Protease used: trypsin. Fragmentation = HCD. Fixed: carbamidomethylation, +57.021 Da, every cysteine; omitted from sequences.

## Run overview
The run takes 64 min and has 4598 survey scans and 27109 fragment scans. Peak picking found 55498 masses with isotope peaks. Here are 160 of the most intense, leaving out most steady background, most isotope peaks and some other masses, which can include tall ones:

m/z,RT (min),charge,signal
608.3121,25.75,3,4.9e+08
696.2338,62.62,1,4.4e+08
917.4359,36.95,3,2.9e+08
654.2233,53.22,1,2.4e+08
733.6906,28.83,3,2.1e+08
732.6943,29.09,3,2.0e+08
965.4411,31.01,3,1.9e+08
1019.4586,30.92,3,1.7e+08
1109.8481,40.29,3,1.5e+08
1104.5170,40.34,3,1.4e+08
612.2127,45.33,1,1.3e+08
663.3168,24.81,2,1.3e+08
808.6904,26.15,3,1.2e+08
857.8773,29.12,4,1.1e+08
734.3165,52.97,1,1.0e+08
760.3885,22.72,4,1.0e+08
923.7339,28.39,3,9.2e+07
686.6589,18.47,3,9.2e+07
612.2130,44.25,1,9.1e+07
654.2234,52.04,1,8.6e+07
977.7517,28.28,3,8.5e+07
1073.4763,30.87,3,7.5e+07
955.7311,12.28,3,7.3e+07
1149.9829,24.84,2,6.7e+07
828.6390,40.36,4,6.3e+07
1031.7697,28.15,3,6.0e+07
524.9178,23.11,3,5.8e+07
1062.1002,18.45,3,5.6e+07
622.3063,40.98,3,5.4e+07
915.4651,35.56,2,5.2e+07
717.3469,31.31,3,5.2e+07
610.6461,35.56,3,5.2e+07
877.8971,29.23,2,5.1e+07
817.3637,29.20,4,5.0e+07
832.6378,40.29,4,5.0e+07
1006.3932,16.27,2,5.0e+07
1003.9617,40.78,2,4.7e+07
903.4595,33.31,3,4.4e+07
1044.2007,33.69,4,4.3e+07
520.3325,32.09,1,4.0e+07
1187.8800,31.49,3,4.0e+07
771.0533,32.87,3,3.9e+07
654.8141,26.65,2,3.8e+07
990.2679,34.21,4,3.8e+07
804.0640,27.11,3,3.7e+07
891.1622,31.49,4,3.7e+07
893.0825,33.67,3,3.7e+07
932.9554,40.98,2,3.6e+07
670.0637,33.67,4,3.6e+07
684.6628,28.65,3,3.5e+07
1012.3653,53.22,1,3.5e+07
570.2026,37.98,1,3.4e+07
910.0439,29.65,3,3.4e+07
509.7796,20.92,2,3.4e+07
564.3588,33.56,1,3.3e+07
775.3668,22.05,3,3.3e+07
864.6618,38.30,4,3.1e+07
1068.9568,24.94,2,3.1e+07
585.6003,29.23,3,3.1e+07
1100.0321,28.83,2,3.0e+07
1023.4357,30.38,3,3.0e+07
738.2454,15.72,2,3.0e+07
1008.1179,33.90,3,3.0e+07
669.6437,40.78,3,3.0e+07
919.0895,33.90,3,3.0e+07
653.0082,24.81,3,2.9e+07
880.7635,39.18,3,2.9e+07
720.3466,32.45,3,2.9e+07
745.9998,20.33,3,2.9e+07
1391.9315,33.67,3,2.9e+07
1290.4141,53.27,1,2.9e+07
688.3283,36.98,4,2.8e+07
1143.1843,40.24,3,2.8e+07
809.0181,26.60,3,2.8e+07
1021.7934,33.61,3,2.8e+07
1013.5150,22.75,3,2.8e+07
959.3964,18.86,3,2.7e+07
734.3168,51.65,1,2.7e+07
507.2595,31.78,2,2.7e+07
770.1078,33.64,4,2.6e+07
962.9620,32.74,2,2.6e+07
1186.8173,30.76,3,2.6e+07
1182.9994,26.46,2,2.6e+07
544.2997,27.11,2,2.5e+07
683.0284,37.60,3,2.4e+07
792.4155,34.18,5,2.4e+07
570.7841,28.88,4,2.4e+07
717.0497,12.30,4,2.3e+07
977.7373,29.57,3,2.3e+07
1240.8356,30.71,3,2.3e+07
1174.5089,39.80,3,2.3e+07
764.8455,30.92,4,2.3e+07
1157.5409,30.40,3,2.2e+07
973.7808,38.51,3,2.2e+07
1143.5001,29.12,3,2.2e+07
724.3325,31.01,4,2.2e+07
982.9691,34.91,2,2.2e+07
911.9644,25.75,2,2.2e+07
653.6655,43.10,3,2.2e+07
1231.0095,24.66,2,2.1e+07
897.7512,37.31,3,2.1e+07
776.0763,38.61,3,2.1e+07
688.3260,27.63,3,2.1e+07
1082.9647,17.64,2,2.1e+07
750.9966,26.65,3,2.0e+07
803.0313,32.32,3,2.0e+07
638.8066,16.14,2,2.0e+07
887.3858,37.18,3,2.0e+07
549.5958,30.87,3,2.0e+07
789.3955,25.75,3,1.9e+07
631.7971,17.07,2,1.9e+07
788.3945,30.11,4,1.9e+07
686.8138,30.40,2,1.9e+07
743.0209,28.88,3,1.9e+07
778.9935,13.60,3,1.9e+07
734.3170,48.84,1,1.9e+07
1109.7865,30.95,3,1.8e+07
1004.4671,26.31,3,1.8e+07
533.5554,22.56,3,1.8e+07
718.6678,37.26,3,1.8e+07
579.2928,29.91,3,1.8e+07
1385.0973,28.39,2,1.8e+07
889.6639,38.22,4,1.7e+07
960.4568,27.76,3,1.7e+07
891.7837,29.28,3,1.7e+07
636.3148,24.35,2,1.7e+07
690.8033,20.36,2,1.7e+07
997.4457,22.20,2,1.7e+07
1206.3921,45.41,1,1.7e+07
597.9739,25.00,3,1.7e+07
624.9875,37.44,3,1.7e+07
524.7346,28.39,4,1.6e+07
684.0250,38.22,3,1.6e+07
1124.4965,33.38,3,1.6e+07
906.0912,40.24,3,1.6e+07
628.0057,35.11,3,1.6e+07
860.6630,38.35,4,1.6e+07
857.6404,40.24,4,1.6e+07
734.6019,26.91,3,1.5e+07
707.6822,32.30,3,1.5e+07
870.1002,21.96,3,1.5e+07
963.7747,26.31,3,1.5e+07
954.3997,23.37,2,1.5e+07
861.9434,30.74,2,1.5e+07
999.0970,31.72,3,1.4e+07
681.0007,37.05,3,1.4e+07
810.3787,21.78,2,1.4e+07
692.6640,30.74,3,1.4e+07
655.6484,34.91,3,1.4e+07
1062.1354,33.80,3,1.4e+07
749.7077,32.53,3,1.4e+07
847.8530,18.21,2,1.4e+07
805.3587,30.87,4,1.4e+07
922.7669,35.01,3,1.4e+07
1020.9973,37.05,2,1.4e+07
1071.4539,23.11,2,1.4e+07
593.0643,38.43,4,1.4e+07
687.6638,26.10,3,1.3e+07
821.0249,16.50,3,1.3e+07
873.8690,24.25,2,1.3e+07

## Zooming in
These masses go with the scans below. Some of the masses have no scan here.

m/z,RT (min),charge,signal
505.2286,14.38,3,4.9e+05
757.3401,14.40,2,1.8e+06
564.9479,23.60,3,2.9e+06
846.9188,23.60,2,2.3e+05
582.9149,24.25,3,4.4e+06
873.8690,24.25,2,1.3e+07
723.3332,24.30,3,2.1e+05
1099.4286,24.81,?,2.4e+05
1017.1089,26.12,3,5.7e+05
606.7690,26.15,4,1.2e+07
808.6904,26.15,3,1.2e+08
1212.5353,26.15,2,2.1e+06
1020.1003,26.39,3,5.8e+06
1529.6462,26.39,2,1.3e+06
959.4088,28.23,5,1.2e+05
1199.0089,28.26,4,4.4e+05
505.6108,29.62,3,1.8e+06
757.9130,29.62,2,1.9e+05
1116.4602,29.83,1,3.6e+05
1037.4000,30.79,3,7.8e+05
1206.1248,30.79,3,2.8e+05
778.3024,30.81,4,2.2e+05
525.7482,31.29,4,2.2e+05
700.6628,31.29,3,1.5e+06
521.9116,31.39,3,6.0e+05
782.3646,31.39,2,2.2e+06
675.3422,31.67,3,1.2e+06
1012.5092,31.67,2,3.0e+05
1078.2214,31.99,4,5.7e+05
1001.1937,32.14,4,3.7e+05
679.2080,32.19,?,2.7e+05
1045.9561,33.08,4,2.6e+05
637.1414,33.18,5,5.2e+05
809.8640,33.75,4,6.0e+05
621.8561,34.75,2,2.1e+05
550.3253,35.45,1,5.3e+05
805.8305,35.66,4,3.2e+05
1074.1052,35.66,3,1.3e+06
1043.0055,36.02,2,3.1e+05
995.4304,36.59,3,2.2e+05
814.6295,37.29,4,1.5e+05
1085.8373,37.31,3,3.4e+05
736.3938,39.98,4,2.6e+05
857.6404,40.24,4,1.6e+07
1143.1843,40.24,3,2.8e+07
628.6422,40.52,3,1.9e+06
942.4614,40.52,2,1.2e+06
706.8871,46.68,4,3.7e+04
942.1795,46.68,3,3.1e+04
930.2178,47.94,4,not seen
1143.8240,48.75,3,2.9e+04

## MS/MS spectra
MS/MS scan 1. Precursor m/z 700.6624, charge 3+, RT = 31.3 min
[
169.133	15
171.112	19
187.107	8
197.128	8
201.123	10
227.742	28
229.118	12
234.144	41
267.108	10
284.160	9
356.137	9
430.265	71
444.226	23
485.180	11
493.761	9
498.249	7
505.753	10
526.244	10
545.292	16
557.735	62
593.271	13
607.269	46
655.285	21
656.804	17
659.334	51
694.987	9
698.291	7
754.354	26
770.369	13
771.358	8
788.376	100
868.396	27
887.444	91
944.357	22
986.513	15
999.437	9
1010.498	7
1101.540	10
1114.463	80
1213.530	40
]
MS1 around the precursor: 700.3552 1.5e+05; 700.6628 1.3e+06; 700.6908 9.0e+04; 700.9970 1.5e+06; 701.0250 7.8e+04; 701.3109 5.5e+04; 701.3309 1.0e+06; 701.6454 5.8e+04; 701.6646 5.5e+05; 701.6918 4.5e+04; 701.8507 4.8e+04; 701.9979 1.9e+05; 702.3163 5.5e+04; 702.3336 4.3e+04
Plausible peptides:
1) AVSMHEVNMDVVENDPVSK - 0.99
Assignments: {"169.133": "internal PV-CO", "171.112": "b2", "187.107": "internal VS", "197.128": "internal PV", "201.123": "internal EV-CO", "229.118": "internal EV", "234.144": "y2", "267.108": "internal HE", "284.160": "internal PVS", "356.137": "internal SMH", "430.265": "y4", "444.226": "y8++", "485.180": "internal SMHE", "493.761": "y9++", "498.249": "a5", "526.244": "b5", "545.292": "y5", "557.735": "b10++", "607.269": "b11++", "655.285": "b6", "656.804": "b12++", "659.334": "y6", "694.987": "prec-NH3+++", "754.354": "b7", "770.369": "y7-H2O", "771.358": "y7-NH3", "788.376": "y7", "868.396": "b8", "887.444": "y8", "986.513": "y9", "999.437": "b9", "1101.540": "y10", "1114.463": "b10", "1213.530": "b11"}

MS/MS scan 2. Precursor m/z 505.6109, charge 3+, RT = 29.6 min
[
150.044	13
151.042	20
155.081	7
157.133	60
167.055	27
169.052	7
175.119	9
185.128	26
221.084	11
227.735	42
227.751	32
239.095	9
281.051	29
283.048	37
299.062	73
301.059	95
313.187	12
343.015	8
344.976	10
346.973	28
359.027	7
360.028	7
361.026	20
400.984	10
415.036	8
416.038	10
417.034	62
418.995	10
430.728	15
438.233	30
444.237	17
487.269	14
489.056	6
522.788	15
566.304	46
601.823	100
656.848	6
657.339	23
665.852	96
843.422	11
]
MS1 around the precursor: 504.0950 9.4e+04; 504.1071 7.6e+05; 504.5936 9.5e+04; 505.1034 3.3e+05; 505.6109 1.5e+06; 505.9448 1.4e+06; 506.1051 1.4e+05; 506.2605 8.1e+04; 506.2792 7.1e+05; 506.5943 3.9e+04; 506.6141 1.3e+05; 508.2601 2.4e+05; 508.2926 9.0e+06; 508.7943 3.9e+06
Plausible peptides:
1) ALQASALSAWRGQR - 0.99
Assignments: {"157.133": "a2", "175.119": "y1", "185.128": "b2", "313.187": "b3", "430.728": "y7++", "444.237": "y12+++", "487.269": "y8++", "522.788": "y9++", "566.304": "y10++", "601.823": "y11++", "656.848": "y12-H2O++", "657.339": "y12-NH3++", "665.852": "y12++", "843.422": "y7-NH3"}

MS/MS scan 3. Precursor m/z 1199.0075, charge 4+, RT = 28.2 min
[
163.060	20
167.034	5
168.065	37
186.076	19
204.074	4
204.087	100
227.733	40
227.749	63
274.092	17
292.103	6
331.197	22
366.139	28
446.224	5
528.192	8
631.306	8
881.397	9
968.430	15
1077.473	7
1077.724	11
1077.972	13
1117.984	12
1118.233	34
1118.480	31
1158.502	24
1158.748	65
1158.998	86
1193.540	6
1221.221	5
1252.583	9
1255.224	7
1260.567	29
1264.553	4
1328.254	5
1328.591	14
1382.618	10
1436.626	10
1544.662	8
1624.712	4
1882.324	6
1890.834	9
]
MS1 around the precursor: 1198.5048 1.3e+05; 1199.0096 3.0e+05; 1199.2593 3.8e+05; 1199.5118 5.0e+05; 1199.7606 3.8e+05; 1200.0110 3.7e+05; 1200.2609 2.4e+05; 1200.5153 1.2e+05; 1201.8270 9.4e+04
Plausible peptides:
1) WPADKENDTGIVGQHSSCDVQGGGISSYANDPSK carrying about 1216 Da of N-glycan of unsettled composition - 0.90
Assignments: {"168.065": "HexNAc-2H2O", "186.076": "HexNAc-H2O", "204.087": "HexNAc", "331.197": "y3", "366.139": "HexHexNAc", "446.224": "y4", "528.192": "Hex2HexNAc", "631.306": "y6", "881.397": "y8", "968.430": "y9", "1077.473": "Y4++++", "1077.724": "Y4++++ isotope", "1077.972": "Y4++++ 2nd isotope", "1117.984": "Y5++++", "1118.233": "Y5++++ isotope", "1118.480": "Y5++++ 2nd isotope", "1252.583": "y13", "1260.567": "y25++", "1328.254": "Y2+++", "1328.591": "Y2+++ isotope"}

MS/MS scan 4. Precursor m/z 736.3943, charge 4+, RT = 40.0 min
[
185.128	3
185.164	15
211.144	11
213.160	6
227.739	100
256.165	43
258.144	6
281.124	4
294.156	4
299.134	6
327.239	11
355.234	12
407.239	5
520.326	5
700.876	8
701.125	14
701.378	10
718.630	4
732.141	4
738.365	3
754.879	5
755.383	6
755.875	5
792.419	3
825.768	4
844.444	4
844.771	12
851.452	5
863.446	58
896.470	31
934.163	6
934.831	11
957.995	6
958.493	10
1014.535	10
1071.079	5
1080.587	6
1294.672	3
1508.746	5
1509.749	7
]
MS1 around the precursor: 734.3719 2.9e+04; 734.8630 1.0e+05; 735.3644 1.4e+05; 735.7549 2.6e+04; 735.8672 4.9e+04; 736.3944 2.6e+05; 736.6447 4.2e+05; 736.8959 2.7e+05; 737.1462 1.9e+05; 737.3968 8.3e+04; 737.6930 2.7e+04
Plausible peptides:
1) AALVGGTTMIIGHVLPDKETSLVEAYEK - 0.90
Assignments: {"185.128": "internal AL", "185.164": "internal LV-CO", "211.144": "internal LP", "213.160": "internal LV", "256.165": "b3", "258.144": "y2-H2O", "294.156": "internal GHV", "327.239": "a4", "355.234": "b4", "407.239": "internal IGHV", "700.876": "y26++++", "701.125": "y26++++ isotope", "701.378": "y26++++ 2nd isotope", "718.630": "y27++++", "732.141": "prec-NH3++++", "738.365": "y6", "754.879": "y13++", "755.383": "y13++ isotope", "844.444": "y23+++", "844.771": "y23+++ isotope", "851.452": "y7", "863.446": "y24+++", "896.470": "y25+++", "934.163": "y26+++", "957.995": "y17++", "958.493": "y17++ isotope", "1014.535": "y18++", "1071.079": "y19++", "1294.672": "y24++", "1508.746": "y13", "1509.749": "y13 isotope"}

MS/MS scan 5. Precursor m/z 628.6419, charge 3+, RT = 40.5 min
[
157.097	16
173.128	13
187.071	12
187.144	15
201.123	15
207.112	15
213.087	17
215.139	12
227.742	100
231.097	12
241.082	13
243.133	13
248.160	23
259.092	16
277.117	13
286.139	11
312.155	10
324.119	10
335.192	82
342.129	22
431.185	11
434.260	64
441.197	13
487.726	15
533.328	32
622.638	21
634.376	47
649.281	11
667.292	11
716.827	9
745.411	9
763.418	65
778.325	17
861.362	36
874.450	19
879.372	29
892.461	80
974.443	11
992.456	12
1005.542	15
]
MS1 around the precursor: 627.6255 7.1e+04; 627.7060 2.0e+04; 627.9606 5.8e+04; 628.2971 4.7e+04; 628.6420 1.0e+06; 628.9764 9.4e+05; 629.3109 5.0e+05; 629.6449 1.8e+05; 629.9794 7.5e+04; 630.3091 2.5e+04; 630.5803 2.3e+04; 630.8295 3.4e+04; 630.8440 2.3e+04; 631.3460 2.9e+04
Plausible peptides:
1) VGESFEETLEETVVSTK - 0.99
Assignments: {"157.097": "b2", "173.128": "internal TV-CO", "187.071": "internal GE", "187.144": "internal TL-CO", "201.123": "internal TV", "213.087": "internal ET-H2O", "215.139": "internal TL", "231.097": "internal ET", "241.082": "internal EE-H2O", "243.133": "internal LE", "248.160": "y2", "259.092": "internal EE", "277.117": "internal FE", "286.139": "b3", "335.192": "y3", "434.260": "y4", "533.328": "y5", "622.638": "prec-H2O+++", "634.376": "y6", "649.281": "b6", "745.411": "y7-H2O", "763.418": "y7", "778.325": "b7", "861.362": "b8-H2O", "874.450": "y8-H2O", "879.372": "b8", "892.461": "y8", "974.443": "b9-H2O", "992.456": "b9", "1005.542": "y9"}

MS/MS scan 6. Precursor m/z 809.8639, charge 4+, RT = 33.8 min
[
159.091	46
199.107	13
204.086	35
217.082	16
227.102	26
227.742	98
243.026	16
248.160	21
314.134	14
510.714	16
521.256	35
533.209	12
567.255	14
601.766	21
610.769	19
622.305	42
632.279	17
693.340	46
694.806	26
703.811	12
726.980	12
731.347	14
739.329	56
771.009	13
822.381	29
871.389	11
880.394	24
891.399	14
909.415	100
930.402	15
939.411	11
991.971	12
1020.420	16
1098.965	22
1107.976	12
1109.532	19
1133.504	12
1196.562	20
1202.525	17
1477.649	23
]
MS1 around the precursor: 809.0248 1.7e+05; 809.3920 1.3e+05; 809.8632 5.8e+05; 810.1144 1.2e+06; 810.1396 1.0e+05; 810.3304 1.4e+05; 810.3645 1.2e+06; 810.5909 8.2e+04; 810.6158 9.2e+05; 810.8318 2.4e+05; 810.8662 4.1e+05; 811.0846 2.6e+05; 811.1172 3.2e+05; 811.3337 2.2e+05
Plausible peptides:
1) EHEHVVECISWAPESSYSSISEATGSETK - 0.98
Assignments: {"159.091": "immonium W", "199.107": "internal PE-CO", "217.082": "internal ES", "227.102": "internal PE", "248.160": "y2", "314.134": "internal PES", "510.714": "b8++", "521.256": "y5", "533.209": "b4", "567.255": "b9++", "601.766": "b10-H2O++", "610.769": "b10++", "622.305": "y6", "632.279": "b5", "693.340": "y7", "694.806": "b11-H2O++", "703.811": "b11++", "731.347": "b6", "739.329": "b12++", "822.381": "y8", "871.389": "y17-H2O++", "880.394": "y17++", "891.399": "y9-H2O", "909.415": "y9", "930.402": "b16-H2O++", "939.411": "b16++", "1020.420": "b8", "1098.965": "b19-H2O++", "1107.976": "b19++", "1109.532": "y11", "1133.504": "b9", "1196.562": "y12", "1202.525": "b10-H2O", "1477.649": "b12"}

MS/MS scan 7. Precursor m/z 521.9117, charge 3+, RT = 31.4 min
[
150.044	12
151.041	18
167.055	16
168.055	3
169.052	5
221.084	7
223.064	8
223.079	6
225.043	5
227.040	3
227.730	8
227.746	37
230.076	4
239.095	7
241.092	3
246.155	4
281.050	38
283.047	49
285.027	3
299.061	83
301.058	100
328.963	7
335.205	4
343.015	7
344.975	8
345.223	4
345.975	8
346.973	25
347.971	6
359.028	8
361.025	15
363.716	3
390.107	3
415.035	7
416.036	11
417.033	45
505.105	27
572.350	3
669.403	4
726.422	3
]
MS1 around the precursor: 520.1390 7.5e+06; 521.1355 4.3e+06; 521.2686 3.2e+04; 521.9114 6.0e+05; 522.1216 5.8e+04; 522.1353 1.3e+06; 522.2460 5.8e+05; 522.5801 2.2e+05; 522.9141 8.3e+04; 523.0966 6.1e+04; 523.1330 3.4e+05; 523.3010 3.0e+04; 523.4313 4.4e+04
Plausible peptides:
1) DNCFATEGPNLVAR - 0.90
Assignments: {"230.076": "b2", "246.155": "y2", "335.205": "y6++", "345.223": "y3", "363.716": "y7++", "390.107": "b3", "572.350": "y5", "669.403": "y6", "726.422": "y7"}

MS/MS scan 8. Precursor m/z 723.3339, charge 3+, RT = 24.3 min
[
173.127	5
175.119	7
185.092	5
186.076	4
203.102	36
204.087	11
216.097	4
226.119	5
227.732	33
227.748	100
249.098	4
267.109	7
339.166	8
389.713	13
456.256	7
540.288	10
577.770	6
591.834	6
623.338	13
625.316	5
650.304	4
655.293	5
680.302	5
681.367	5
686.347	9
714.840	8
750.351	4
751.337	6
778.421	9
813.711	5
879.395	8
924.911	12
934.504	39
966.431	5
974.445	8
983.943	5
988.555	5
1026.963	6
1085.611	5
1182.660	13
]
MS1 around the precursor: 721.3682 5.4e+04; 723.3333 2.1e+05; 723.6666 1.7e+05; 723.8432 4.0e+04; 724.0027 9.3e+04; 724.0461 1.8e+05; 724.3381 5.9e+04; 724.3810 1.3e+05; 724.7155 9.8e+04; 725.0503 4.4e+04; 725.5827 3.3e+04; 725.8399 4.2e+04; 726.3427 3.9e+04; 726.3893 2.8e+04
Plausible peptides:
1) EHANIDAQSGSQASNPSATVSP - 0.90
Assignments: {"185.092": "y2-H2O", "203.102": "y2", "249.098": "b2-H2O", "267.109": "b2", "655.293": "b13++", "680.302": "b6", "751.337": "b7", "879.395": "b8", "924.911": "b19-H2O++", "966.431": "b9", "974.445": "b20-H2O++", "1026.963": "b21++"}

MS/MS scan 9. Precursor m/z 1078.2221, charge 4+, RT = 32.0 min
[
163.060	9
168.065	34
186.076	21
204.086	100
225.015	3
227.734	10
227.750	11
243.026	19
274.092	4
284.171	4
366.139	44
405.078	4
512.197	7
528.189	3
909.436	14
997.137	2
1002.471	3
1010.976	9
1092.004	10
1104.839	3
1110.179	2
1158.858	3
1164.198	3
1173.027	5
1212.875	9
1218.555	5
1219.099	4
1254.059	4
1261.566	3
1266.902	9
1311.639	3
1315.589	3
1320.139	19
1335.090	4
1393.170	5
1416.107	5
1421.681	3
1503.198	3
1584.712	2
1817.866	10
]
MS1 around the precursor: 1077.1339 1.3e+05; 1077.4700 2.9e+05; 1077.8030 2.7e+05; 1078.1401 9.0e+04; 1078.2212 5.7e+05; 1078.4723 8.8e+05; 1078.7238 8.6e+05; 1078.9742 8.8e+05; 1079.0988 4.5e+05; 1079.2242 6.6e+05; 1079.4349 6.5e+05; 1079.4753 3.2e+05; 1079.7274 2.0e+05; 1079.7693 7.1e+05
Plausible peptides: no reliable match

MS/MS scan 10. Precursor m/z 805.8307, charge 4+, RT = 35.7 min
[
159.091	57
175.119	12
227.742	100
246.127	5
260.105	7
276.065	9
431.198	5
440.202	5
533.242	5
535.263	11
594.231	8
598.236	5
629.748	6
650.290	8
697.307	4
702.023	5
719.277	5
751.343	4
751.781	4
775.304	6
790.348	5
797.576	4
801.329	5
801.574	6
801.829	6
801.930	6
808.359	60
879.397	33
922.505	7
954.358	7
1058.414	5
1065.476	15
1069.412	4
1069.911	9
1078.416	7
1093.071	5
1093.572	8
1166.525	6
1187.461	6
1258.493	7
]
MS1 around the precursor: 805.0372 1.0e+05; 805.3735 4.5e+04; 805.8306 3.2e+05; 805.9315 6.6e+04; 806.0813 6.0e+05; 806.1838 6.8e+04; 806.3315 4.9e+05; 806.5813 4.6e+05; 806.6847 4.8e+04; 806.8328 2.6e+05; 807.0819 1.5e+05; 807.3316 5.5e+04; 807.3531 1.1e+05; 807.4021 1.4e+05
Plausible peptides:
1) VCSGHGVCSNEATCICDFTWAGTDCSIR - 0.99
Assignments: {"159.091": "immonium W", "175.119": "y1", "260.105": "b2", "276.065": "internal CD", "431.198": "y8-H2O++", "440.202": "y8++", "533.242": "y9++", "535.263": "y4", "594.231": "b11++", "598.236": "b6", "629.748": "b12++", "650.290": "y5", "697.307": "b7", "751.343": "y6", "751.781": "b14-NH3++", "790.348": "y7-H2O", "801.329": "prec-H2O++++", "801.574": "prec-NH3++++", "801.829": "prec-NH3++++ isotope", "808.359": "y7", "879.397": "y8", "954.358": "b17++", "1058.414": "b10", "1065.476": "y9", "1069.412": "b19-H2O++", "1069.911": "b19-NH3++", "1078.416": "b19++", "1166.525": "y10", "1187.461": "b11", "1258.493": "b12"}

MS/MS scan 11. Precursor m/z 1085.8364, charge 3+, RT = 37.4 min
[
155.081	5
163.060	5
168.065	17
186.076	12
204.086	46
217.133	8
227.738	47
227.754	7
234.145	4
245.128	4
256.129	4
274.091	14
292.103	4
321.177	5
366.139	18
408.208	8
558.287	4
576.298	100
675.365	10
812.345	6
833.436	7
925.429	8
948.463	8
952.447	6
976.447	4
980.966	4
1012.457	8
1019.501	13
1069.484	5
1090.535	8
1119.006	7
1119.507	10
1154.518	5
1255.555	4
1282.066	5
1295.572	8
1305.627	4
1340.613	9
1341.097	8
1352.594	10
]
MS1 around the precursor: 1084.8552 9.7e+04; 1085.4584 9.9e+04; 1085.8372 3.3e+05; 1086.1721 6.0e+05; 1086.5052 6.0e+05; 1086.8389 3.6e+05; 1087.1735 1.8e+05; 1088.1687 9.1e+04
Plausible peptides:
1) FPTSTYDLSGPEGPGPFEASQAADSAVPASSSK - 0.99
Assignments: {"155.081": "internal GP", "217.133": "a2", "234.145": "y2", "245.128": "b2", "256.129": "internal PAS", "321.177": "y3", "408.208": "y4", "558.287": "y6-H2O", "576.298": "y6", "675.365": "y7", "812.345": "b7", "833.436": "y9", "925.429": "b8", "948.463": "y10", "952.447": "y20++", "980.966": "y21++", "1012.457": "b9", "1019.501": "y11", "1069.484": "b10", "1090.535": "y12", "1295.572": "b12", "1305.627": "y14", "1352.594": "b13"}

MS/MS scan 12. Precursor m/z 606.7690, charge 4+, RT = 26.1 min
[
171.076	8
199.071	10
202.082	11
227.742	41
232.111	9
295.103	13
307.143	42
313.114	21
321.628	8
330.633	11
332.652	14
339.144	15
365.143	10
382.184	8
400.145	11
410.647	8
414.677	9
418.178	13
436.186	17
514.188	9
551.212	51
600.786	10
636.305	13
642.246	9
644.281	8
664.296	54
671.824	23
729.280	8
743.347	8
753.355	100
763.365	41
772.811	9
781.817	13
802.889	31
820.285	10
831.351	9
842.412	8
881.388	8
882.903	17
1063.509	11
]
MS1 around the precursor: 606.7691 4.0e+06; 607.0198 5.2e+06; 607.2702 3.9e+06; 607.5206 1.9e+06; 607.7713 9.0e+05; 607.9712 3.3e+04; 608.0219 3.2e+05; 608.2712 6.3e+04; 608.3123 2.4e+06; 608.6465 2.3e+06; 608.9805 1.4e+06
Plausible peptides:
1) ESNSNQCVYAAHNSVVIDECK - 0.99
Assignments: {"199.071": "b2-H2O", "202.082": "internal SN", "307.143": "y2", "313.114": "b3-H2O", "332.652": "y5++", "382.184": "y6++", "400.145": "b4-H2O", "418.178": "y3-H2O", "436.186": "y3", "514.188": "b5-H2O", "551.212": "y4", "600.786": "y10++", "636.305": "y11++", "642.246": "b6-H2O", "664.296": "y5", "671.824": "y12++", "753.355": "y13++", "763.365": "y6", "772.811": "b14-H2O++", "781.817": "b14++", "802.889": "y14++", "820.285": "b7", "831.351": "b15++", "882.903": "y15++", "1063.509": "y9"}

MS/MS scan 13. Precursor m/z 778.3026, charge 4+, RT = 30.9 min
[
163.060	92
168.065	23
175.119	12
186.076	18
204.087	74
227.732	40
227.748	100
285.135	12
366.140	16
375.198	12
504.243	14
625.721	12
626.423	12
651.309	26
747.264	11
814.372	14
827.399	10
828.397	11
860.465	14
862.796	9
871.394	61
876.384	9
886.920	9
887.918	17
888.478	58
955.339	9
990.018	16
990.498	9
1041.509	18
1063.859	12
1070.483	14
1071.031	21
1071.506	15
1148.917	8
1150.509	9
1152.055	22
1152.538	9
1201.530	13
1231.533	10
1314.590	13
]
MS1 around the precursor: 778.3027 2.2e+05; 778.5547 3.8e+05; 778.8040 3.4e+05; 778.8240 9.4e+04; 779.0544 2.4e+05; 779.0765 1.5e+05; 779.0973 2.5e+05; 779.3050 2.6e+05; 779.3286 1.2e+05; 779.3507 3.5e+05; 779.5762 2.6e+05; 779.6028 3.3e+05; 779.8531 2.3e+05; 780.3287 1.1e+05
Plausible peptides:
1) GGSGHCDCQAGYGGEACGQCGLGYFEAER - 0.90
Assignments: {"175.119": "y1", "375.198": "y3", "504.243": "y4", "625.721": "b12++", "651.309": "y5", "747.264": "b15++", "814.372": "y6", "862.796": "b17++", "871.394": "y7", "955.339": "b19++", "1041.509": "y9", "1063.859": "b21++", "1148.917": "b23++", "1201.530": "y10"}

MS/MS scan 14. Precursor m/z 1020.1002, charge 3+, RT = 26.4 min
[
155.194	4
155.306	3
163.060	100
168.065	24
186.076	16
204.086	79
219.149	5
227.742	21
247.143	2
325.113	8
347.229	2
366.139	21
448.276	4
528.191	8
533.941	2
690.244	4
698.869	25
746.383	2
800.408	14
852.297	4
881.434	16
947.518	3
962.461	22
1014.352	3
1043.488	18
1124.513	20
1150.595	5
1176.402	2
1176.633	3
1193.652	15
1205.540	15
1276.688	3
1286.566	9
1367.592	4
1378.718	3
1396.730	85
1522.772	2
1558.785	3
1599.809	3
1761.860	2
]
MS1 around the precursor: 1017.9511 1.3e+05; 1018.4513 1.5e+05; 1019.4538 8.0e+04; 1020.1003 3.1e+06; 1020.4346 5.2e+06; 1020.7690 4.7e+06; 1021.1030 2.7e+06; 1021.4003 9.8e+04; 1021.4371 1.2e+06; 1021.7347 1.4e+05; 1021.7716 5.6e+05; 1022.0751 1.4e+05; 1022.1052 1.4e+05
Plausible peptides:
1) VFGSQN[Glycan:HexNAc2Hex9]LTTVK - 0.90
Assignments: {"168.065": "HexNAc-2H2O", "186.076": "HexNAc-H2O", "204.086": "HexNAc", "219.149": "a2", "247.143": "b2", "347.229": "y3", "366.139": "HexHexNAc", "448.276": "y4", "528.191": "Hex2HexNAc", "533.941": "Y2+++", "698.869": "Y1++", "746.383": "b7", "800.408": "Y2++", "881.434": "Y3++", "947.518": "y9", "962.461": "Y4++", "1043.488": "Y5++", "1193.652": "Y0", "1396.730": "Y1", "1599.809": "Y2", "1761.860": "Y3"}

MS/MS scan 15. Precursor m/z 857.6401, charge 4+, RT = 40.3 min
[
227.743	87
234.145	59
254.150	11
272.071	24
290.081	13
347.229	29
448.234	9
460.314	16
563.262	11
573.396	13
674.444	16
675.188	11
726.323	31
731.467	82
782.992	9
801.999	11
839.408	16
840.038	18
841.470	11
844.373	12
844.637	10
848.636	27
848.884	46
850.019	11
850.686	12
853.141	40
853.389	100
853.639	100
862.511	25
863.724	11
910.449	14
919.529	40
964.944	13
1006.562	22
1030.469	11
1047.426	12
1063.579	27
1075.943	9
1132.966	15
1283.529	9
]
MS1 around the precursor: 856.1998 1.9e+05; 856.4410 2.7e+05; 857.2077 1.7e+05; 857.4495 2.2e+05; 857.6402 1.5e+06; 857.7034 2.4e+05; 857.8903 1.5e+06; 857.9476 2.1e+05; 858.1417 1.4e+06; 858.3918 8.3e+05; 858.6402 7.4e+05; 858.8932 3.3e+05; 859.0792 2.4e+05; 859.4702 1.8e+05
Plausible peptides:
1) ECENCDCLQGFQLTHSLGGGTGSGMGTLLISK - 0.90
Assignments: {"234.145": "y2", "272.071": "b2-H2O", "290.081": "b2", "347.229": "y3", "460.314": "y4", "573.396": "y5", "674.444": "y6", "675.188": "b5-H2O", "731.467": "y7", "853.141": "prec-H2O++++", "853.389": "prec-NH3++++", "853.639": "prec-NH3++++ isotope", "862.511": "y8", "919.529": "y9", "1006.562": "y10", "1063.579": "y11", "1283.529": "b24++"}

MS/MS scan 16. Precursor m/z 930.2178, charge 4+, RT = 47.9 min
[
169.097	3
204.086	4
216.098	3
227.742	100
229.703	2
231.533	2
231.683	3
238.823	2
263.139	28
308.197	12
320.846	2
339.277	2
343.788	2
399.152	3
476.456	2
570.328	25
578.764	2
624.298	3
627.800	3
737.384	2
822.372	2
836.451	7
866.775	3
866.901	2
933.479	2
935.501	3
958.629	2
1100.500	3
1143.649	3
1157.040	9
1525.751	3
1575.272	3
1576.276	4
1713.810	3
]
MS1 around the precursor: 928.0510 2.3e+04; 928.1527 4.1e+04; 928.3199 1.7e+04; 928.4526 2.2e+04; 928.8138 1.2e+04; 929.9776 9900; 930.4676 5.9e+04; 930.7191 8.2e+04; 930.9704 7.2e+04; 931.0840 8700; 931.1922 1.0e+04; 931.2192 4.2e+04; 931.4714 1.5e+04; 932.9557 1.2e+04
Plausible peptides:
1) SQQQKPEEEAVSSSQSPAATEIPGPLGSDLVPPLPF - 0.60
Assignments: {"216.098": "b2", "263.139": "y2", "308.197": "internal PPL", "570.328": "y5", "627.800": "b11++", "822.372": "b15++", "1100.500": "b21++", "1157.040": "b22++"}

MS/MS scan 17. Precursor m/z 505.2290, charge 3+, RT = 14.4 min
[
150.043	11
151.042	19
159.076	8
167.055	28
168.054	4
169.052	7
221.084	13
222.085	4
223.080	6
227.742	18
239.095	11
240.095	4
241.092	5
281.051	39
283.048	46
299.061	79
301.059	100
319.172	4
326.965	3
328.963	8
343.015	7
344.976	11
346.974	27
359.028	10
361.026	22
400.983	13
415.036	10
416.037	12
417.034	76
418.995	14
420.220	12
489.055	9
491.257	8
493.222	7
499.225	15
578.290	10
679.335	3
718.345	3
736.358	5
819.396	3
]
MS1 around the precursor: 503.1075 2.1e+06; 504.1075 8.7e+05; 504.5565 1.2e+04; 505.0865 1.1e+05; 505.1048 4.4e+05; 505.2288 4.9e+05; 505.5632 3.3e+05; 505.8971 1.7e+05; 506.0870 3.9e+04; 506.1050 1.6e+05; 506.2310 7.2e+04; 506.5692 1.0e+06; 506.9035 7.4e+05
Plausible peptides:
1) TGSESSQTGTSATSGR - 0.90
Assignments: {"159.076": "b2", "319.172": "y3", "420.220": "y4", "491.257": "y5", "499.225": "prec-H2O+++", "578.290": "y6", "679.335": "y7", "718.345": "y8-H2O", "736.358": "y8", "819.396": "y9-H2O"}

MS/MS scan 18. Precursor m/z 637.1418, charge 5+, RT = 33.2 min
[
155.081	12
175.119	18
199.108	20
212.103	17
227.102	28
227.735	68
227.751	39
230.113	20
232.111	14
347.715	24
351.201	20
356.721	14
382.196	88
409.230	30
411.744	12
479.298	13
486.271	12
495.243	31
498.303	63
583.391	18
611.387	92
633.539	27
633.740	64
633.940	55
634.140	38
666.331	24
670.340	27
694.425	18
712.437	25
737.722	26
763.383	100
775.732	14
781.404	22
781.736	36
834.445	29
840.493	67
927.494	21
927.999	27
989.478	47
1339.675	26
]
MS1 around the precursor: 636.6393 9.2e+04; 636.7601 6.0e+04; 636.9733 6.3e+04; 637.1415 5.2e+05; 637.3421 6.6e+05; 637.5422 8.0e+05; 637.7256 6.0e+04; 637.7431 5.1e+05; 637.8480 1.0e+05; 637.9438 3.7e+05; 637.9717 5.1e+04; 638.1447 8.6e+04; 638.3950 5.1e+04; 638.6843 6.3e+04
Plausible peptides:
1) RDILITQMGTAQSVSLKPGPVPEPGAEPHR - 0.90
Assignments: {"155.081": "internal PG", "175.119": "y1", "199.108": "internal PE-CO", "212.103": "internal TQ-H2O", "227.102": "internal PE", "230.113": "internal TQ", "347.715": "b6-H2O++", "351.201": "internal PGPV", "356.721": "b6++", "382.196": "y7++", "409.230": "y3", "411.744": "b7-H2O++", "486.271": "b8++", "495.243": "y9++", "498.303": "b4", "583.391": "a5", "611.387": "b5", "633.539": "prec-H2O^5", "633.740": "prec-NH3^5", "633.940": "prec-NH3^5 isotope", "634.140": "prec-NH3^5 2nd isotope", "666.331": "y6", "670.340": "y13++", "694.425": "b6-H2O", "712.437": "b6", "737.722": "y22+++", "763.383": "y7", "781.404": "y23+++", "781.736": "y23+++ isotope", "834.445": "y16++", "840.493": "b7", "927.494": "y18++", "927.999": "y18++ isotope", "989.478": "y9", "1339.675": "y13"}

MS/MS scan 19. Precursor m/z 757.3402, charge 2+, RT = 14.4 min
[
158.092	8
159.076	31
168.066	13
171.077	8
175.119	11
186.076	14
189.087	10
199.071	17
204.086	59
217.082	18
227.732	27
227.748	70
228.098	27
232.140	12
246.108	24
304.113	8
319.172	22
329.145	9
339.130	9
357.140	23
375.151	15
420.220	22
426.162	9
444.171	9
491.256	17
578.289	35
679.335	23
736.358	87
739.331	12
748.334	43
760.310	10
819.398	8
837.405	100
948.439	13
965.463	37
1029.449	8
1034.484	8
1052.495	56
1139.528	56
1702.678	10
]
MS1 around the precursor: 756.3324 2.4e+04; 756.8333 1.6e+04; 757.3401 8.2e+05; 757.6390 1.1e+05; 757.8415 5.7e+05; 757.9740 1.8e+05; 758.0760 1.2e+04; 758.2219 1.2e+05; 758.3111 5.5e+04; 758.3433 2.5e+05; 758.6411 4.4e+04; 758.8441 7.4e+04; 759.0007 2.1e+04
The same neutral mass as scan 17, in a different charge state and at about the same time. Shared peaks include that scan's b2, y3, y4, y5, y6, y7 and y8.
Plausible peptides:
1) TGSESSQTGTSATSGR - 0.99
Assignments: {"158.092": "y1-NH3", "159.076": "b2", "171.077": "internal TS-H2O", "175.119": "y1", "189.087": "internal TS", "199.071": "internal SE-H2O", "217.082": "internal SE", "228.098": "b3-H2O", "232.140": "y2", "246.108": "b3", "304.113": "internal SES", "319.172": "y3", "357.140": "b4-H2O", "375.151": "b4", "420.220": "y4", "444.171": "b5-H2O", "491.256": "y5", "578.289": "y6", "679.335": "y7", "736.358": "y8", "748.334": "prec-H2O++", "760.310": "b8-H2O", "819.398": "y9-H2O", "837.405": "y9", "948.439": "y10-NH3", "965.463": "y10", "1034.484": "y11-H2O", "1052.495": "y11", "1139.528": "y12"}

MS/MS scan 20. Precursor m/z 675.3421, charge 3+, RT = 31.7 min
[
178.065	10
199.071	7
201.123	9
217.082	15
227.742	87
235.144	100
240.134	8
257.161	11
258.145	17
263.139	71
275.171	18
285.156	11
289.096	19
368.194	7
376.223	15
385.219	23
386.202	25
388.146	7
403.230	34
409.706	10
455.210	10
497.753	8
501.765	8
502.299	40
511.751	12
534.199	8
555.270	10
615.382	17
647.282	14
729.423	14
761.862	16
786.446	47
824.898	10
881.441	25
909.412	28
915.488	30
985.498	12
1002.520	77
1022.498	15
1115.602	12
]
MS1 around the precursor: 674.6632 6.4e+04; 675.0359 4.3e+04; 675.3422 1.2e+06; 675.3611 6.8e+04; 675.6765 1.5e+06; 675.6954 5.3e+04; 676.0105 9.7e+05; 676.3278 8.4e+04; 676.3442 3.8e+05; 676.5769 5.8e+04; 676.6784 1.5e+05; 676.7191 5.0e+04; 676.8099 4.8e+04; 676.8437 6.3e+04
Plausible peptides:
1) YVISGTCQISEGNLVQQK - 0.99
Assignments: {"199.071": "internal SE-H2O", "201.123": "internal IS", "217.082": "internal SE", "235.144": "a2", "257.161": "y2-H2O", "258.145": "y2-NH3", "263.139": "b2", "275.171": "y2", "285.156": "internal GNL", "289.096": "internal CQ", "376.223": "b3", "385.219": "y3-H2O", "386.202": "y3-NH3", "388.146": "internal SEGN", "403.230": "y3", "501.765": "y9++", "502.299": "y4", "615.382": "y5", "729.423": "y6", "786.446": "y7", "824.898": "y15++", "881.441": "y16++", "909.412": "b8", "915.488": "y8", "985.498": "y9-NH3", "1002.520": "y9", "1022.498": "b9", "1115.602": "y10"}

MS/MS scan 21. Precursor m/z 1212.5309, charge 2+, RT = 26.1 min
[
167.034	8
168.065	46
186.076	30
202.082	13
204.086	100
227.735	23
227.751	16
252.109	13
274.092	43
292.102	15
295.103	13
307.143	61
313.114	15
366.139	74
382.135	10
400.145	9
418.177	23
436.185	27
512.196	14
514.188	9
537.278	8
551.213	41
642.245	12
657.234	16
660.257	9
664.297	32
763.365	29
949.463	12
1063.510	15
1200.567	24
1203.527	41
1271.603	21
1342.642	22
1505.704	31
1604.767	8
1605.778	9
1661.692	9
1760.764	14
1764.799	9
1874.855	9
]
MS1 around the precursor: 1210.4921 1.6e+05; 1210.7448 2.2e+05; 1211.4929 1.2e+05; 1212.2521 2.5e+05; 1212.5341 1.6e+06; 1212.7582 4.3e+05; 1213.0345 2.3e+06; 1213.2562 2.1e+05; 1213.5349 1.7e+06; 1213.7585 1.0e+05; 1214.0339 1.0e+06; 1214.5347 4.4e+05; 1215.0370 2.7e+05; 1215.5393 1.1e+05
Same neutral mass as scan 12, in a different charge state and at about the same time. Recurring here: scan 12's y2, y3, y4, y5, y6 and y9.
Plausible peptides:
1) ESNSNQCVYAAHNSVVIDECK - 0.99
Assignments: {"202.082": "internal SN", "252.109": "internal HN", "307.143": "y2", "313.114": "b3-H2O", "400.145": "b4-H2O", "418.177": "y3-H2O", "436.185": "y3", "514.188": "b5-H2O", "551.213": "y4", "642.245": "b6-H2O", "660.257": "b6", "664.297": "y5", "763.365": "y6", "949.463": "y8", "1063.510": "y9", "1200.567": "y10", "1203.527": "prec-H2O++", "1271.603": "y11", "1342.642": "y12", "1505.704": "y13", "1604.767": "y14", "1605.778": "y14 isotope", "1661.692": "b15", "1760.764": "b16", "1764.799": "y15", "1874.855": "y16-H2O"}

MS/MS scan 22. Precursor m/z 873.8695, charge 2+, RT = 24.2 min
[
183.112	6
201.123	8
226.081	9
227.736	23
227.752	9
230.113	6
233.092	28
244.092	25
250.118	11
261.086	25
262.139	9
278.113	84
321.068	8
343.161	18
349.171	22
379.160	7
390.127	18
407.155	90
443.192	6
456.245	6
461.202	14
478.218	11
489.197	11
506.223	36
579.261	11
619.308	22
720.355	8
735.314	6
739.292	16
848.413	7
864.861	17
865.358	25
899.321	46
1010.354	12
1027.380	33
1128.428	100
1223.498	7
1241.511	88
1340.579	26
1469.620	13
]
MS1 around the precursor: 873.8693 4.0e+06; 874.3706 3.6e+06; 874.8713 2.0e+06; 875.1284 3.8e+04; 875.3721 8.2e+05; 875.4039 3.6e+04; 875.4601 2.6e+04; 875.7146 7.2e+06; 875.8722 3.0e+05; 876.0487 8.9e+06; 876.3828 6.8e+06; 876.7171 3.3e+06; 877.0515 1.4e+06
Plausible peptides:
1) YNEVLTQCCTESDK - 0.99
Assignments: {"226.081": "internal NE-H2O", "230.113": "internal TQ", "244.092": "internal NE", "250.118": "a2", "261.086": "b2-NH3", "262.139": "y2", "278.113": "b2", "321.068": "internal CC", "343.161": "internal NEV", "349.171": "y3", "379.160": "a3", "390.127": "b3-NH3", "407.155": "b3", "456.245": "internal NEVL", "478.218": "y4", "489.197": "b4-NH3", "506.223": "b4", "579.261": "y5", "619.308": "b5", "720.355": "b6", "735.314": "y12++", "739.292": "y6", "848.413": "b7", "864.861": "prec-H2O++", "865.358": "prec-NH3++", "899.321": "y7", "1010.354": "y8-NH3", "1027.380": "y8", "1128.428": "y9", "1223.498": "y10-H2O", "1241.511": "y10", "1340.579": "y11", "1469.620": "y12"}

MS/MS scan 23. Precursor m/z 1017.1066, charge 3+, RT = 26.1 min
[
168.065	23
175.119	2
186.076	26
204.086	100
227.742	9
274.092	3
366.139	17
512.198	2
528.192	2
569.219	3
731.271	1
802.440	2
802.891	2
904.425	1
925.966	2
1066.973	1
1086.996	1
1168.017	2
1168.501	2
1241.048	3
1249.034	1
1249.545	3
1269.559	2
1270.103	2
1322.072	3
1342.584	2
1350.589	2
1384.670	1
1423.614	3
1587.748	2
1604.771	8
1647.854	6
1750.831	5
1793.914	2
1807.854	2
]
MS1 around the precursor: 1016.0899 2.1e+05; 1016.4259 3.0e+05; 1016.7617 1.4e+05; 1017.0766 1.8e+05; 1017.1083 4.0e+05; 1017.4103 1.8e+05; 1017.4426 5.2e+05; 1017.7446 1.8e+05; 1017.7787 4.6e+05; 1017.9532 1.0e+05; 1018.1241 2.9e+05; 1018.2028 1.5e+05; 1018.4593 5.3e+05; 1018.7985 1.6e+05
Plausible peptides: unknown

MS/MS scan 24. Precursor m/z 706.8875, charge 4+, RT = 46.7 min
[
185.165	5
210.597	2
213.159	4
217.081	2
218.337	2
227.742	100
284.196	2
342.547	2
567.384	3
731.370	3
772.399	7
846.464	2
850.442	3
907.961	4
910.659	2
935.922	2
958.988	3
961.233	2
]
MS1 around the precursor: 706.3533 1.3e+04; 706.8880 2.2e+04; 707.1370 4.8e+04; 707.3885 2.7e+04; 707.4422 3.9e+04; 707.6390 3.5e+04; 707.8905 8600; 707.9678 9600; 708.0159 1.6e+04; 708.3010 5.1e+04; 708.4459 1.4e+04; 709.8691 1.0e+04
Plausible peptides:
1) VIALIGIASATDGVVTQFHSLPVEMQK - 0.90
Assignments: {"185.165": "a2", "213.159": "b2", "284.196": "b3", "567.384": "b6", "731.370": "y6", "772.399": "y13++", "850.442": "y15++", "907.961": "y16++"}

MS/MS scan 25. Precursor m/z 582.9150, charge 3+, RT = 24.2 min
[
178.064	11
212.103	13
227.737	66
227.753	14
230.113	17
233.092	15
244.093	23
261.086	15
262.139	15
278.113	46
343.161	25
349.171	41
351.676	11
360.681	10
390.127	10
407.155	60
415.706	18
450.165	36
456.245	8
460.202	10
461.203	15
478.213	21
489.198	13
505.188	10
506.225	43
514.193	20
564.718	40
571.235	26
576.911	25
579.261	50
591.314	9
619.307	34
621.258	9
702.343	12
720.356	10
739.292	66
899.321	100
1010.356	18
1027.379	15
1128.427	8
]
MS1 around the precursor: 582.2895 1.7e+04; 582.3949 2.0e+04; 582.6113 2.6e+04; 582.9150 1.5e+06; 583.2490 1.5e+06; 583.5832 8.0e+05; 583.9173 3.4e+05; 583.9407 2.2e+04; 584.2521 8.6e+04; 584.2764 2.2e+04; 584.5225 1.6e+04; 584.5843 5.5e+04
The same neutral mass as scan 22, at another charge and at about the same time. Recurring here: scan 22's y2, y3, y4, y5, y6, y7, y8 and y9.
Plausible peptides:
1) YNEVLTQCCTESDK - 0.99
Assignments: {"212.103": "internal TQ-H2O", "230.113": "internal TQ", "244.093": "internal NE", "261.086": "b2-NH3", "262.139": "y2", "278.113": "b2", "343.161": "internal NEV", "349.171": "y3", "390.127": "b3-NH3", "407.155": "b3", "450.165": "y7++", "456.245": "internal NEVL", "460.202": "y4-H2O", "478.213": "y4", "489.198": "b4-NH3", "505.188": "y8-H2O++", "506.225": "b4", "514.193": "y8++", "564.718": "y9++", "576.911": "prec-H2O+++", "579.261": "y5", "591.314": "a5", "619.307": "b5", "621.258": "y10++", "702.343": "b6-H2O", "720.356": "b6", "739.292": "y6", "899.321": "y7", "1010.356": "y8-NH3", "1027.379": "y8", "1128.427": "y9"}

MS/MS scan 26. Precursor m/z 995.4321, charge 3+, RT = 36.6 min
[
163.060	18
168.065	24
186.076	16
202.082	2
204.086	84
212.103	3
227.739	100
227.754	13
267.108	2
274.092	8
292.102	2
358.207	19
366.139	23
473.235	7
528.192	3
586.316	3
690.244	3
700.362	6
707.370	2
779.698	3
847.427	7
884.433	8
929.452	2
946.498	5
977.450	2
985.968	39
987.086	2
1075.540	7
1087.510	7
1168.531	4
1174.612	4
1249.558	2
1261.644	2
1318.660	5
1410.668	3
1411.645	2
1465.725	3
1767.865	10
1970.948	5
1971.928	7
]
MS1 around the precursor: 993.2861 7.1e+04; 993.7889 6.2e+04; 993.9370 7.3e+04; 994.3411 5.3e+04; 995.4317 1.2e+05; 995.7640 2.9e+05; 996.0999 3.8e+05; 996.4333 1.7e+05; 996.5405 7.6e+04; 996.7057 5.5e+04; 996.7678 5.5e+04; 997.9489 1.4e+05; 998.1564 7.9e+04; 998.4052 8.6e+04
Plausible peptides:
1) NSTFGSVEVFNLDPNK plus an N-glycan near 1216 Da; its composition is open - 0.90
Assignments: {"168.065": "HexNAc-2H2O", "186.076": "HexNAc-H2O", "202.082": "b2", "204.086": "HexNAc", "212.103": "internal PN", "358.207": "y3", "366.139": "HexHexNAc", "473.235": "y4", "528.192": "Hex2HexNAc", "586.316": "y5", "700.362": "y6", "847.427": "y7", "884.433": "Y0++", "946.498": "y8", "985.968": "Y1++", "1075.540": "y9", "1087.510": "Y2++", "1168.531": "Y3++", "1174.612": "y10", "1249.558": "Y4++", "1261.644": "y11", "1318.660": "y12", "1465.725": "y13", "1767.865": "Y0", "1970.948": "Y1"}

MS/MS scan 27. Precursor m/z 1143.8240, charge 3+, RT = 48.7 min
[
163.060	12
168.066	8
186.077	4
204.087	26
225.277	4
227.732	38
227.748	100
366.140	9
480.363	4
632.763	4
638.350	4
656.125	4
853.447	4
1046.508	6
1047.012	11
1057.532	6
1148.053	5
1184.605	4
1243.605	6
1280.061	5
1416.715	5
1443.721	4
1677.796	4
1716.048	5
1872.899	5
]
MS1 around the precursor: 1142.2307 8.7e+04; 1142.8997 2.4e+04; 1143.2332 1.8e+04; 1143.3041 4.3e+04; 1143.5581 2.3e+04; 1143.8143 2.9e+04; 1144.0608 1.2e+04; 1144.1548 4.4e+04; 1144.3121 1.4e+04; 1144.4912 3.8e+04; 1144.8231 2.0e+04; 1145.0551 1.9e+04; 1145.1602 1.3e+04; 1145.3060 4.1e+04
Plausible peptides:
1) SMN[Glycan:HexNAc2Hex7]ISIWGFTESFLTR - 0.90
Assignments: {"168.066": "HexNAc-2H2O", "186.077": "HexNAc-H2O", "204.087": "HexNAc", "366.140": "HexHexNAc", "853.447": "y7", "1046.508": "Y1++", "1047.012": "Y1++ isotope", "1057.532": "y9", "1148.053": "Y2++", "1243.605": "y10", "1443.721": "y12"}

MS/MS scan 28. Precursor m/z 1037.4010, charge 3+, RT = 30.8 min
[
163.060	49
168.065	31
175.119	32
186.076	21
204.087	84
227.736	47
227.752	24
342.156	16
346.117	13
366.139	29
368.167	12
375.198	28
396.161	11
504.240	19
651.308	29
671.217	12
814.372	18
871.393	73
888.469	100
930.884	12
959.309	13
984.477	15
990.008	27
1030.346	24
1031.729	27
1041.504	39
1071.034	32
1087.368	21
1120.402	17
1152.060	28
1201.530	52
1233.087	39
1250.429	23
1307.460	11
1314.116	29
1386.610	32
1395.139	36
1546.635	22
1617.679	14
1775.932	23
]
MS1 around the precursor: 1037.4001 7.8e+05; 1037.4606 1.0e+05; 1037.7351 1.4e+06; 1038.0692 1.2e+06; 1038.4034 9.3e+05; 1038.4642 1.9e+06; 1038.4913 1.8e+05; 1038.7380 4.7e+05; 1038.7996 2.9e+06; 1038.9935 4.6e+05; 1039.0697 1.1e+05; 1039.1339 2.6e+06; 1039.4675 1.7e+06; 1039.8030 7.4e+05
Same neutral mass as scan 13, in a different charge state and at about the same time. The peaks in common include scan 13's y1, y3, y4, y5, y6, y7, y9 and y10.
Plausible peptides:
1) GGSGHCDCQAGYGGEACGQCGLGYFEAER - 0.99
Assignments: {"175.119": "y1", "346.117": "internal CGQ", "368.167": "a5", "375.198": "y3", "396.161": "b5", "504.240": "y4", "651.308": "y5", "671.217": "b7", "814.372": "y6", "871.393": "y7", "930.884": "y17++", "959.309": "b9", "984.477": "y8", "1030.346": "b10", "1031.729": "prec-NH3+++", "1041.504": "y9", "1087.368": "b11", "1120.402": "b22++", "1201.530": "y10", "1250.429": "b12", "1307.460": "b13", "1386.610": "y12", "1546.635": "y13", "1617.679": "y14"}

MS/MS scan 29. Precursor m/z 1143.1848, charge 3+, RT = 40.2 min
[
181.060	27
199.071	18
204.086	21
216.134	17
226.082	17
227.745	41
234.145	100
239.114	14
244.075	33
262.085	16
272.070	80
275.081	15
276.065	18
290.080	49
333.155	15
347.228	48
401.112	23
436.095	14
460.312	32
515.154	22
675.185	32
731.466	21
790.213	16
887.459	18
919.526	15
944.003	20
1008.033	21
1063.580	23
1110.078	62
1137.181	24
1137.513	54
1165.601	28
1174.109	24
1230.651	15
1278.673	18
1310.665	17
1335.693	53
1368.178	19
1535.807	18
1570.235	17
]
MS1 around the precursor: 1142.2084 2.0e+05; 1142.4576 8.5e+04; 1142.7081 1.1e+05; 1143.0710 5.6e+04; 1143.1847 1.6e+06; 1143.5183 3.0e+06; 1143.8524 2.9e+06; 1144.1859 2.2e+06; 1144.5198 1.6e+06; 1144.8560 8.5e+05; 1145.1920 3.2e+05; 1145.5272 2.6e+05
The same neutral mass as scan 15, at another charge and at about the same time. The peaks in common include scan 15's b2, y2, y3, y4, y7, y9 and y11.
Plausible peptides:
1) ECENCDCLQGFQLTHSLGGGTGSGMGTLLISK - 0.99
Assignments: {"216.134": "y2-H2O", "234.145": "y2", "239.114": "internal TH", "262.085": "a2", "272.070": "b2-H2O", "275.081": "internal NC", "276.065": "internal CD", "290.080": "b2", "333.155": "internal QGF", "347.228": "y3", "401.112": "b3-H2O", "436.095": "internal CDC", "460.312": "y4", "515.154": "b4-H2O", "675.185": "b5-H2O", "731.466": "y7", "790.213": "b6-H2O", "887.459": "y19++", "919.526": "y9", "944.003": "y20++", "1008.033": "y21++", "1063.580": "y11", "1110.078": "y23++", "1137.181": "prec-H2O+++", "1137.513": "prec-NH3+++", "1165.601": "y24-NH3++", "1174.109": "y24++", "1230.651": "y25++", "1278.673": "y14", "1310.665": "y26++", "1335.693": "y15", "1368.178": "y27++", "1535.807": "y17"}

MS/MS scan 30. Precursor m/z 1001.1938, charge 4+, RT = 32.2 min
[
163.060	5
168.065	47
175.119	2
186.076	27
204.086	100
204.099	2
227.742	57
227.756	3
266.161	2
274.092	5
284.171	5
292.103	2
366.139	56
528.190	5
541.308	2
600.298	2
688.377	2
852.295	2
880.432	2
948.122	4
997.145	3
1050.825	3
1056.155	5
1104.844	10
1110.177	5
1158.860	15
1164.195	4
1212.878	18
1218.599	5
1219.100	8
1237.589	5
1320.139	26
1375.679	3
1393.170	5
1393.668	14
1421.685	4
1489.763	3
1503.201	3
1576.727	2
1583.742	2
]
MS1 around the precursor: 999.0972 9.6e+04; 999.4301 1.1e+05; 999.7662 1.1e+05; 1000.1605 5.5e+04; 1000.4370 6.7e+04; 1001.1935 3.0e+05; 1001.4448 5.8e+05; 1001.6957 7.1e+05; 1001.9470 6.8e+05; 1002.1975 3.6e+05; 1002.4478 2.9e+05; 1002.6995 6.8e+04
Plausible peptides: none found

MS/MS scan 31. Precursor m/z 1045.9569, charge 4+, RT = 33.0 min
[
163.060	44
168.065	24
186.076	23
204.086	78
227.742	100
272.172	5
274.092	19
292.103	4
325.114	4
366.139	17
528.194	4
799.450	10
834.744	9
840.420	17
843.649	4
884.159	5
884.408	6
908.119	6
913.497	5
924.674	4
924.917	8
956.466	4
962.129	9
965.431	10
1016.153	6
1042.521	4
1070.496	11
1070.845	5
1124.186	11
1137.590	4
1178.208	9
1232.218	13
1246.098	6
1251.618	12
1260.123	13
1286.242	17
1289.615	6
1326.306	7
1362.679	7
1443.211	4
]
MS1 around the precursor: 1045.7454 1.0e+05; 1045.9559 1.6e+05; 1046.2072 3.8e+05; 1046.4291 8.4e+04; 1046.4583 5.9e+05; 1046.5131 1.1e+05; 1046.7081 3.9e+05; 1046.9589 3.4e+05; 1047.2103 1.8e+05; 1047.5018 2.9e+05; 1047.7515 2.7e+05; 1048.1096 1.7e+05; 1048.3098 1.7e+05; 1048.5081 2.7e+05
Plausible peptides:
1) QQAHLTCLNLSHNPISMVPR carrying about 1865 Da of N-glycan of unsettled composition - 0.90
Assignments: {"168.065": "HexNAc-2H2O", "186.076": "HexNAc-H2O", "204.086": "HexNAc", "272.172": "y2", "366.139": "HexHexNAc", "528.194": "Hex2HexNAc", "799.450": "y7", "840.420": "Y1+++", "908.119": "Y2+++", "913.497": "y8", "962.129": "Y3+++", "1016.153": "Y4+++", "1137.590": "y10", "1260.123": "Y1++"}

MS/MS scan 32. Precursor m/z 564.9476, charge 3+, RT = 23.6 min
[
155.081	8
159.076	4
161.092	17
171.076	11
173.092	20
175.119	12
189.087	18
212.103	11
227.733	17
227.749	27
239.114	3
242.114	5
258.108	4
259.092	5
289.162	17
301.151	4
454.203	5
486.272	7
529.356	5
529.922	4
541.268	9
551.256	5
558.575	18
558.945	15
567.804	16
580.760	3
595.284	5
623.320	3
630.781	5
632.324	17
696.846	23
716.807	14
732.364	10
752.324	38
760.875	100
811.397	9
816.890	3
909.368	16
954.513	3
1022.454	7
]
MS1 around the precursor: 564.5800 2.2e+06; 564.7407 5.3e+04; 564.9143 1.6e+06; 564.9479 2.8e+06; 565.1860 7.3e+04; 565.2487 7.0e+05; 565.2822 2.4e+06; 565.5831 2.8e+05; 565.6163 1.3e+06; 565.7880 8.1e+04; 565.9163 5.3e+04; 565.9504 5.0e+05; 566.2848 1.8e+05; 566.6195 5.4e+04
Plausible peptides:
1) ATGAEEYAQQDVVRR - 0.99
Assignments: {"155.081": "b2-H2O", "159.076": "internal TG", "173.092": "b2", "175.119": "y1", "212.103": "b3-H2O", "258.108": "internal GAE", "259.092": "internal EE", "301.151": "b4", "486.272": "y8++", "529.356": "y4", "541.268": "y14+++", "558.945": "prec-H2O+++", "567.804": "y9++", "623.320": "y10-H2O++", "632.324": "y10++", "696.846": "y11++", "732.364": "y12++", "760.875": "y13++", "811.397": "y14++", "954.513": "y8-NH3"}

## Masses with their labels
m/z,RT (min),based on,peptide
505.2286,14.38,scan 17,TGSESSQTGTSATSGR
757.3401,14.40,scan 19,TGSESSQTGTSATSGR
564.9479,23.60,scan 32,ATGAEEYAQQDVVRR
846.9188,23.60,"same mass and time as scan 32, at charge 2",ATGAEEYAQQDVVRR
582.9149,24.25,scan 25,YNEVLTQCCTESDK
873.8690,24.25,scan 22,YNEVLTQCCTESDK
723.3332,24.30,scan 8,EHANIDAQSGSQASNPSATVSP
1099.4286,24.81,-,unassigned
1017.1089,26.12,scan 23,unassigned
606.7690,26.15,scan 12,ESNSNQCVYAAHNSVVIDECK
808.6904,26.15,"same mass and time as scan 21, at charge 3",ESNSNQCVYAAHNSVVIDECK
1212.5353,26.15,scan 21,ESNSNQCVYAAHNSVVIDECK
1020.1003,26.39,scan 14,VFGSQN[Glycan:HexNAc2Hex9]LTTVK
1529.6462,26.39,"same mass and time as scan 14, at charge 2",VFGSQN[Glycan:HexNAc2Hex9]LTTVK
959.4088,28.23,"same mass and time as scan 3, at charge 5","WPADKENDTGIVGQHSSCDVQGGGISSYANDPSK with an N-glycan of about 1216 Da, composition not settled"
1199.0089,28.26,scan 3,WPADKENDTGIVGQHSSCDVQGGGISSYANDPSK plus an N-glycan near 1216 Da; its composition is open
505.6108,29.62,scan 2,ALQASALSAWRGQR
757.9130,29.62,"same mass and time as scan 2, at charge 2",ALQASALSAWRGQR
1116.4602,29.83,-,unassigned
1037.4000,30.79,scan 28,GGSGHCDCQAGYGGEACGQCGLGYFEAER
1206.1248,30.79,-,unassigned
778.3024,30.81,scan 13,GGSGHCDCQAGYGGEACGQCGLGYFEAER
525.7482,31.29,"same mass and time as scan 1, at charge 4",AVSMHEVNMDVVENDPVSK
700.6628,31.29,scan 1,AVSMHEVNMDVVENDPVSK
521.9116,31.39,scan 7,DNCFATEGPNLVAR
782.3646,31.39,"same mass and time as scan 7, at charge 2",DNCFATEGPNLVAR
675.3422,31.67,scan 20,YVISGTCQISEGNLVQQK
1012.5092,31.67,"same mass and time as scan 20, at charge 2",YVISGTCQISEGNLVQQK
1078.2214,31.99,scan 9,unassigned
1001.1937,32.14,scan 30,unassigned
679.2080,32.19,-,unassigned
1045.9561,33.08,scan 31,"QQAHLTCLNLSHNPISMVPR, glycosylated (about 1865 Da of glycan, composition uncertain)"
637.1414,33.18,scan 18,RDILITQMGTAQSVSLKPGPVPEPGAEPHR
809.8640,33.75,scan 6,EHEHVVECISWAPESSYSSISEATGSETK
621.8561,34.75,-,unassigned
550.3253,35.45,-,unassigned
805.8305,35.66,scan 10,VCSGHGVCSNEATCICDFTWAGTDCSIR
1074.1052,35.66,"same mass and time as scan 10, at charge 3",VCSGHGVCSNEATCICDFTWAGTDCSIR
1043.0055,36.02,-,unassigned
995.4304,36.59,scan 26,NSTFGSVEVFNLDPNK carrying about 1216 Da of N-glycan of unsettled composition
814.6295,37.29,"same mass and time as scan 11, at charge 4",FPTSTYDLSGPEGPGPFEASQAADSAVPASSSK
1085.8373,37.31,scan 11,FPTSTYDLSGPEGPGPFEASQAADSAVPASSSK
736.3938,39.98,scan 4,AALVGGTTMIIGHVLPDKETSLVEAYEK
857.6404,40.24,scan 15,ECENCDCLQGFQLTHSLGGGTGSGMGTLLISK
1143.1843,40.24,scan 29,ECENCDCLQGFQLTHSLGGGTGSGMGTLLISK
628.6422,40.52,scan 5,VGESFEETLEETVVSTK
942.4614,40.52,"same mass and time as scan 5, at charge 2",VGESFEETLEETVVSTK
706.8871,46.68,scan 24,VIALIGIASATDGVVTQFHSLPVEMQK
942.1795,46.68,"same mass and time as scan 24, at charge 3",VIALIGIASATDGVVTQFHSLPVEMQK
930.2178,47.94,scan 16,SQQQKPEEEAVSSSQSPAATEIPGPLGSDLVPPLPF (uncertain)
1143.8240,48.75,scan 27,SMN[Glycan:HexNAc2Hex7]ISIWGFTESFLTR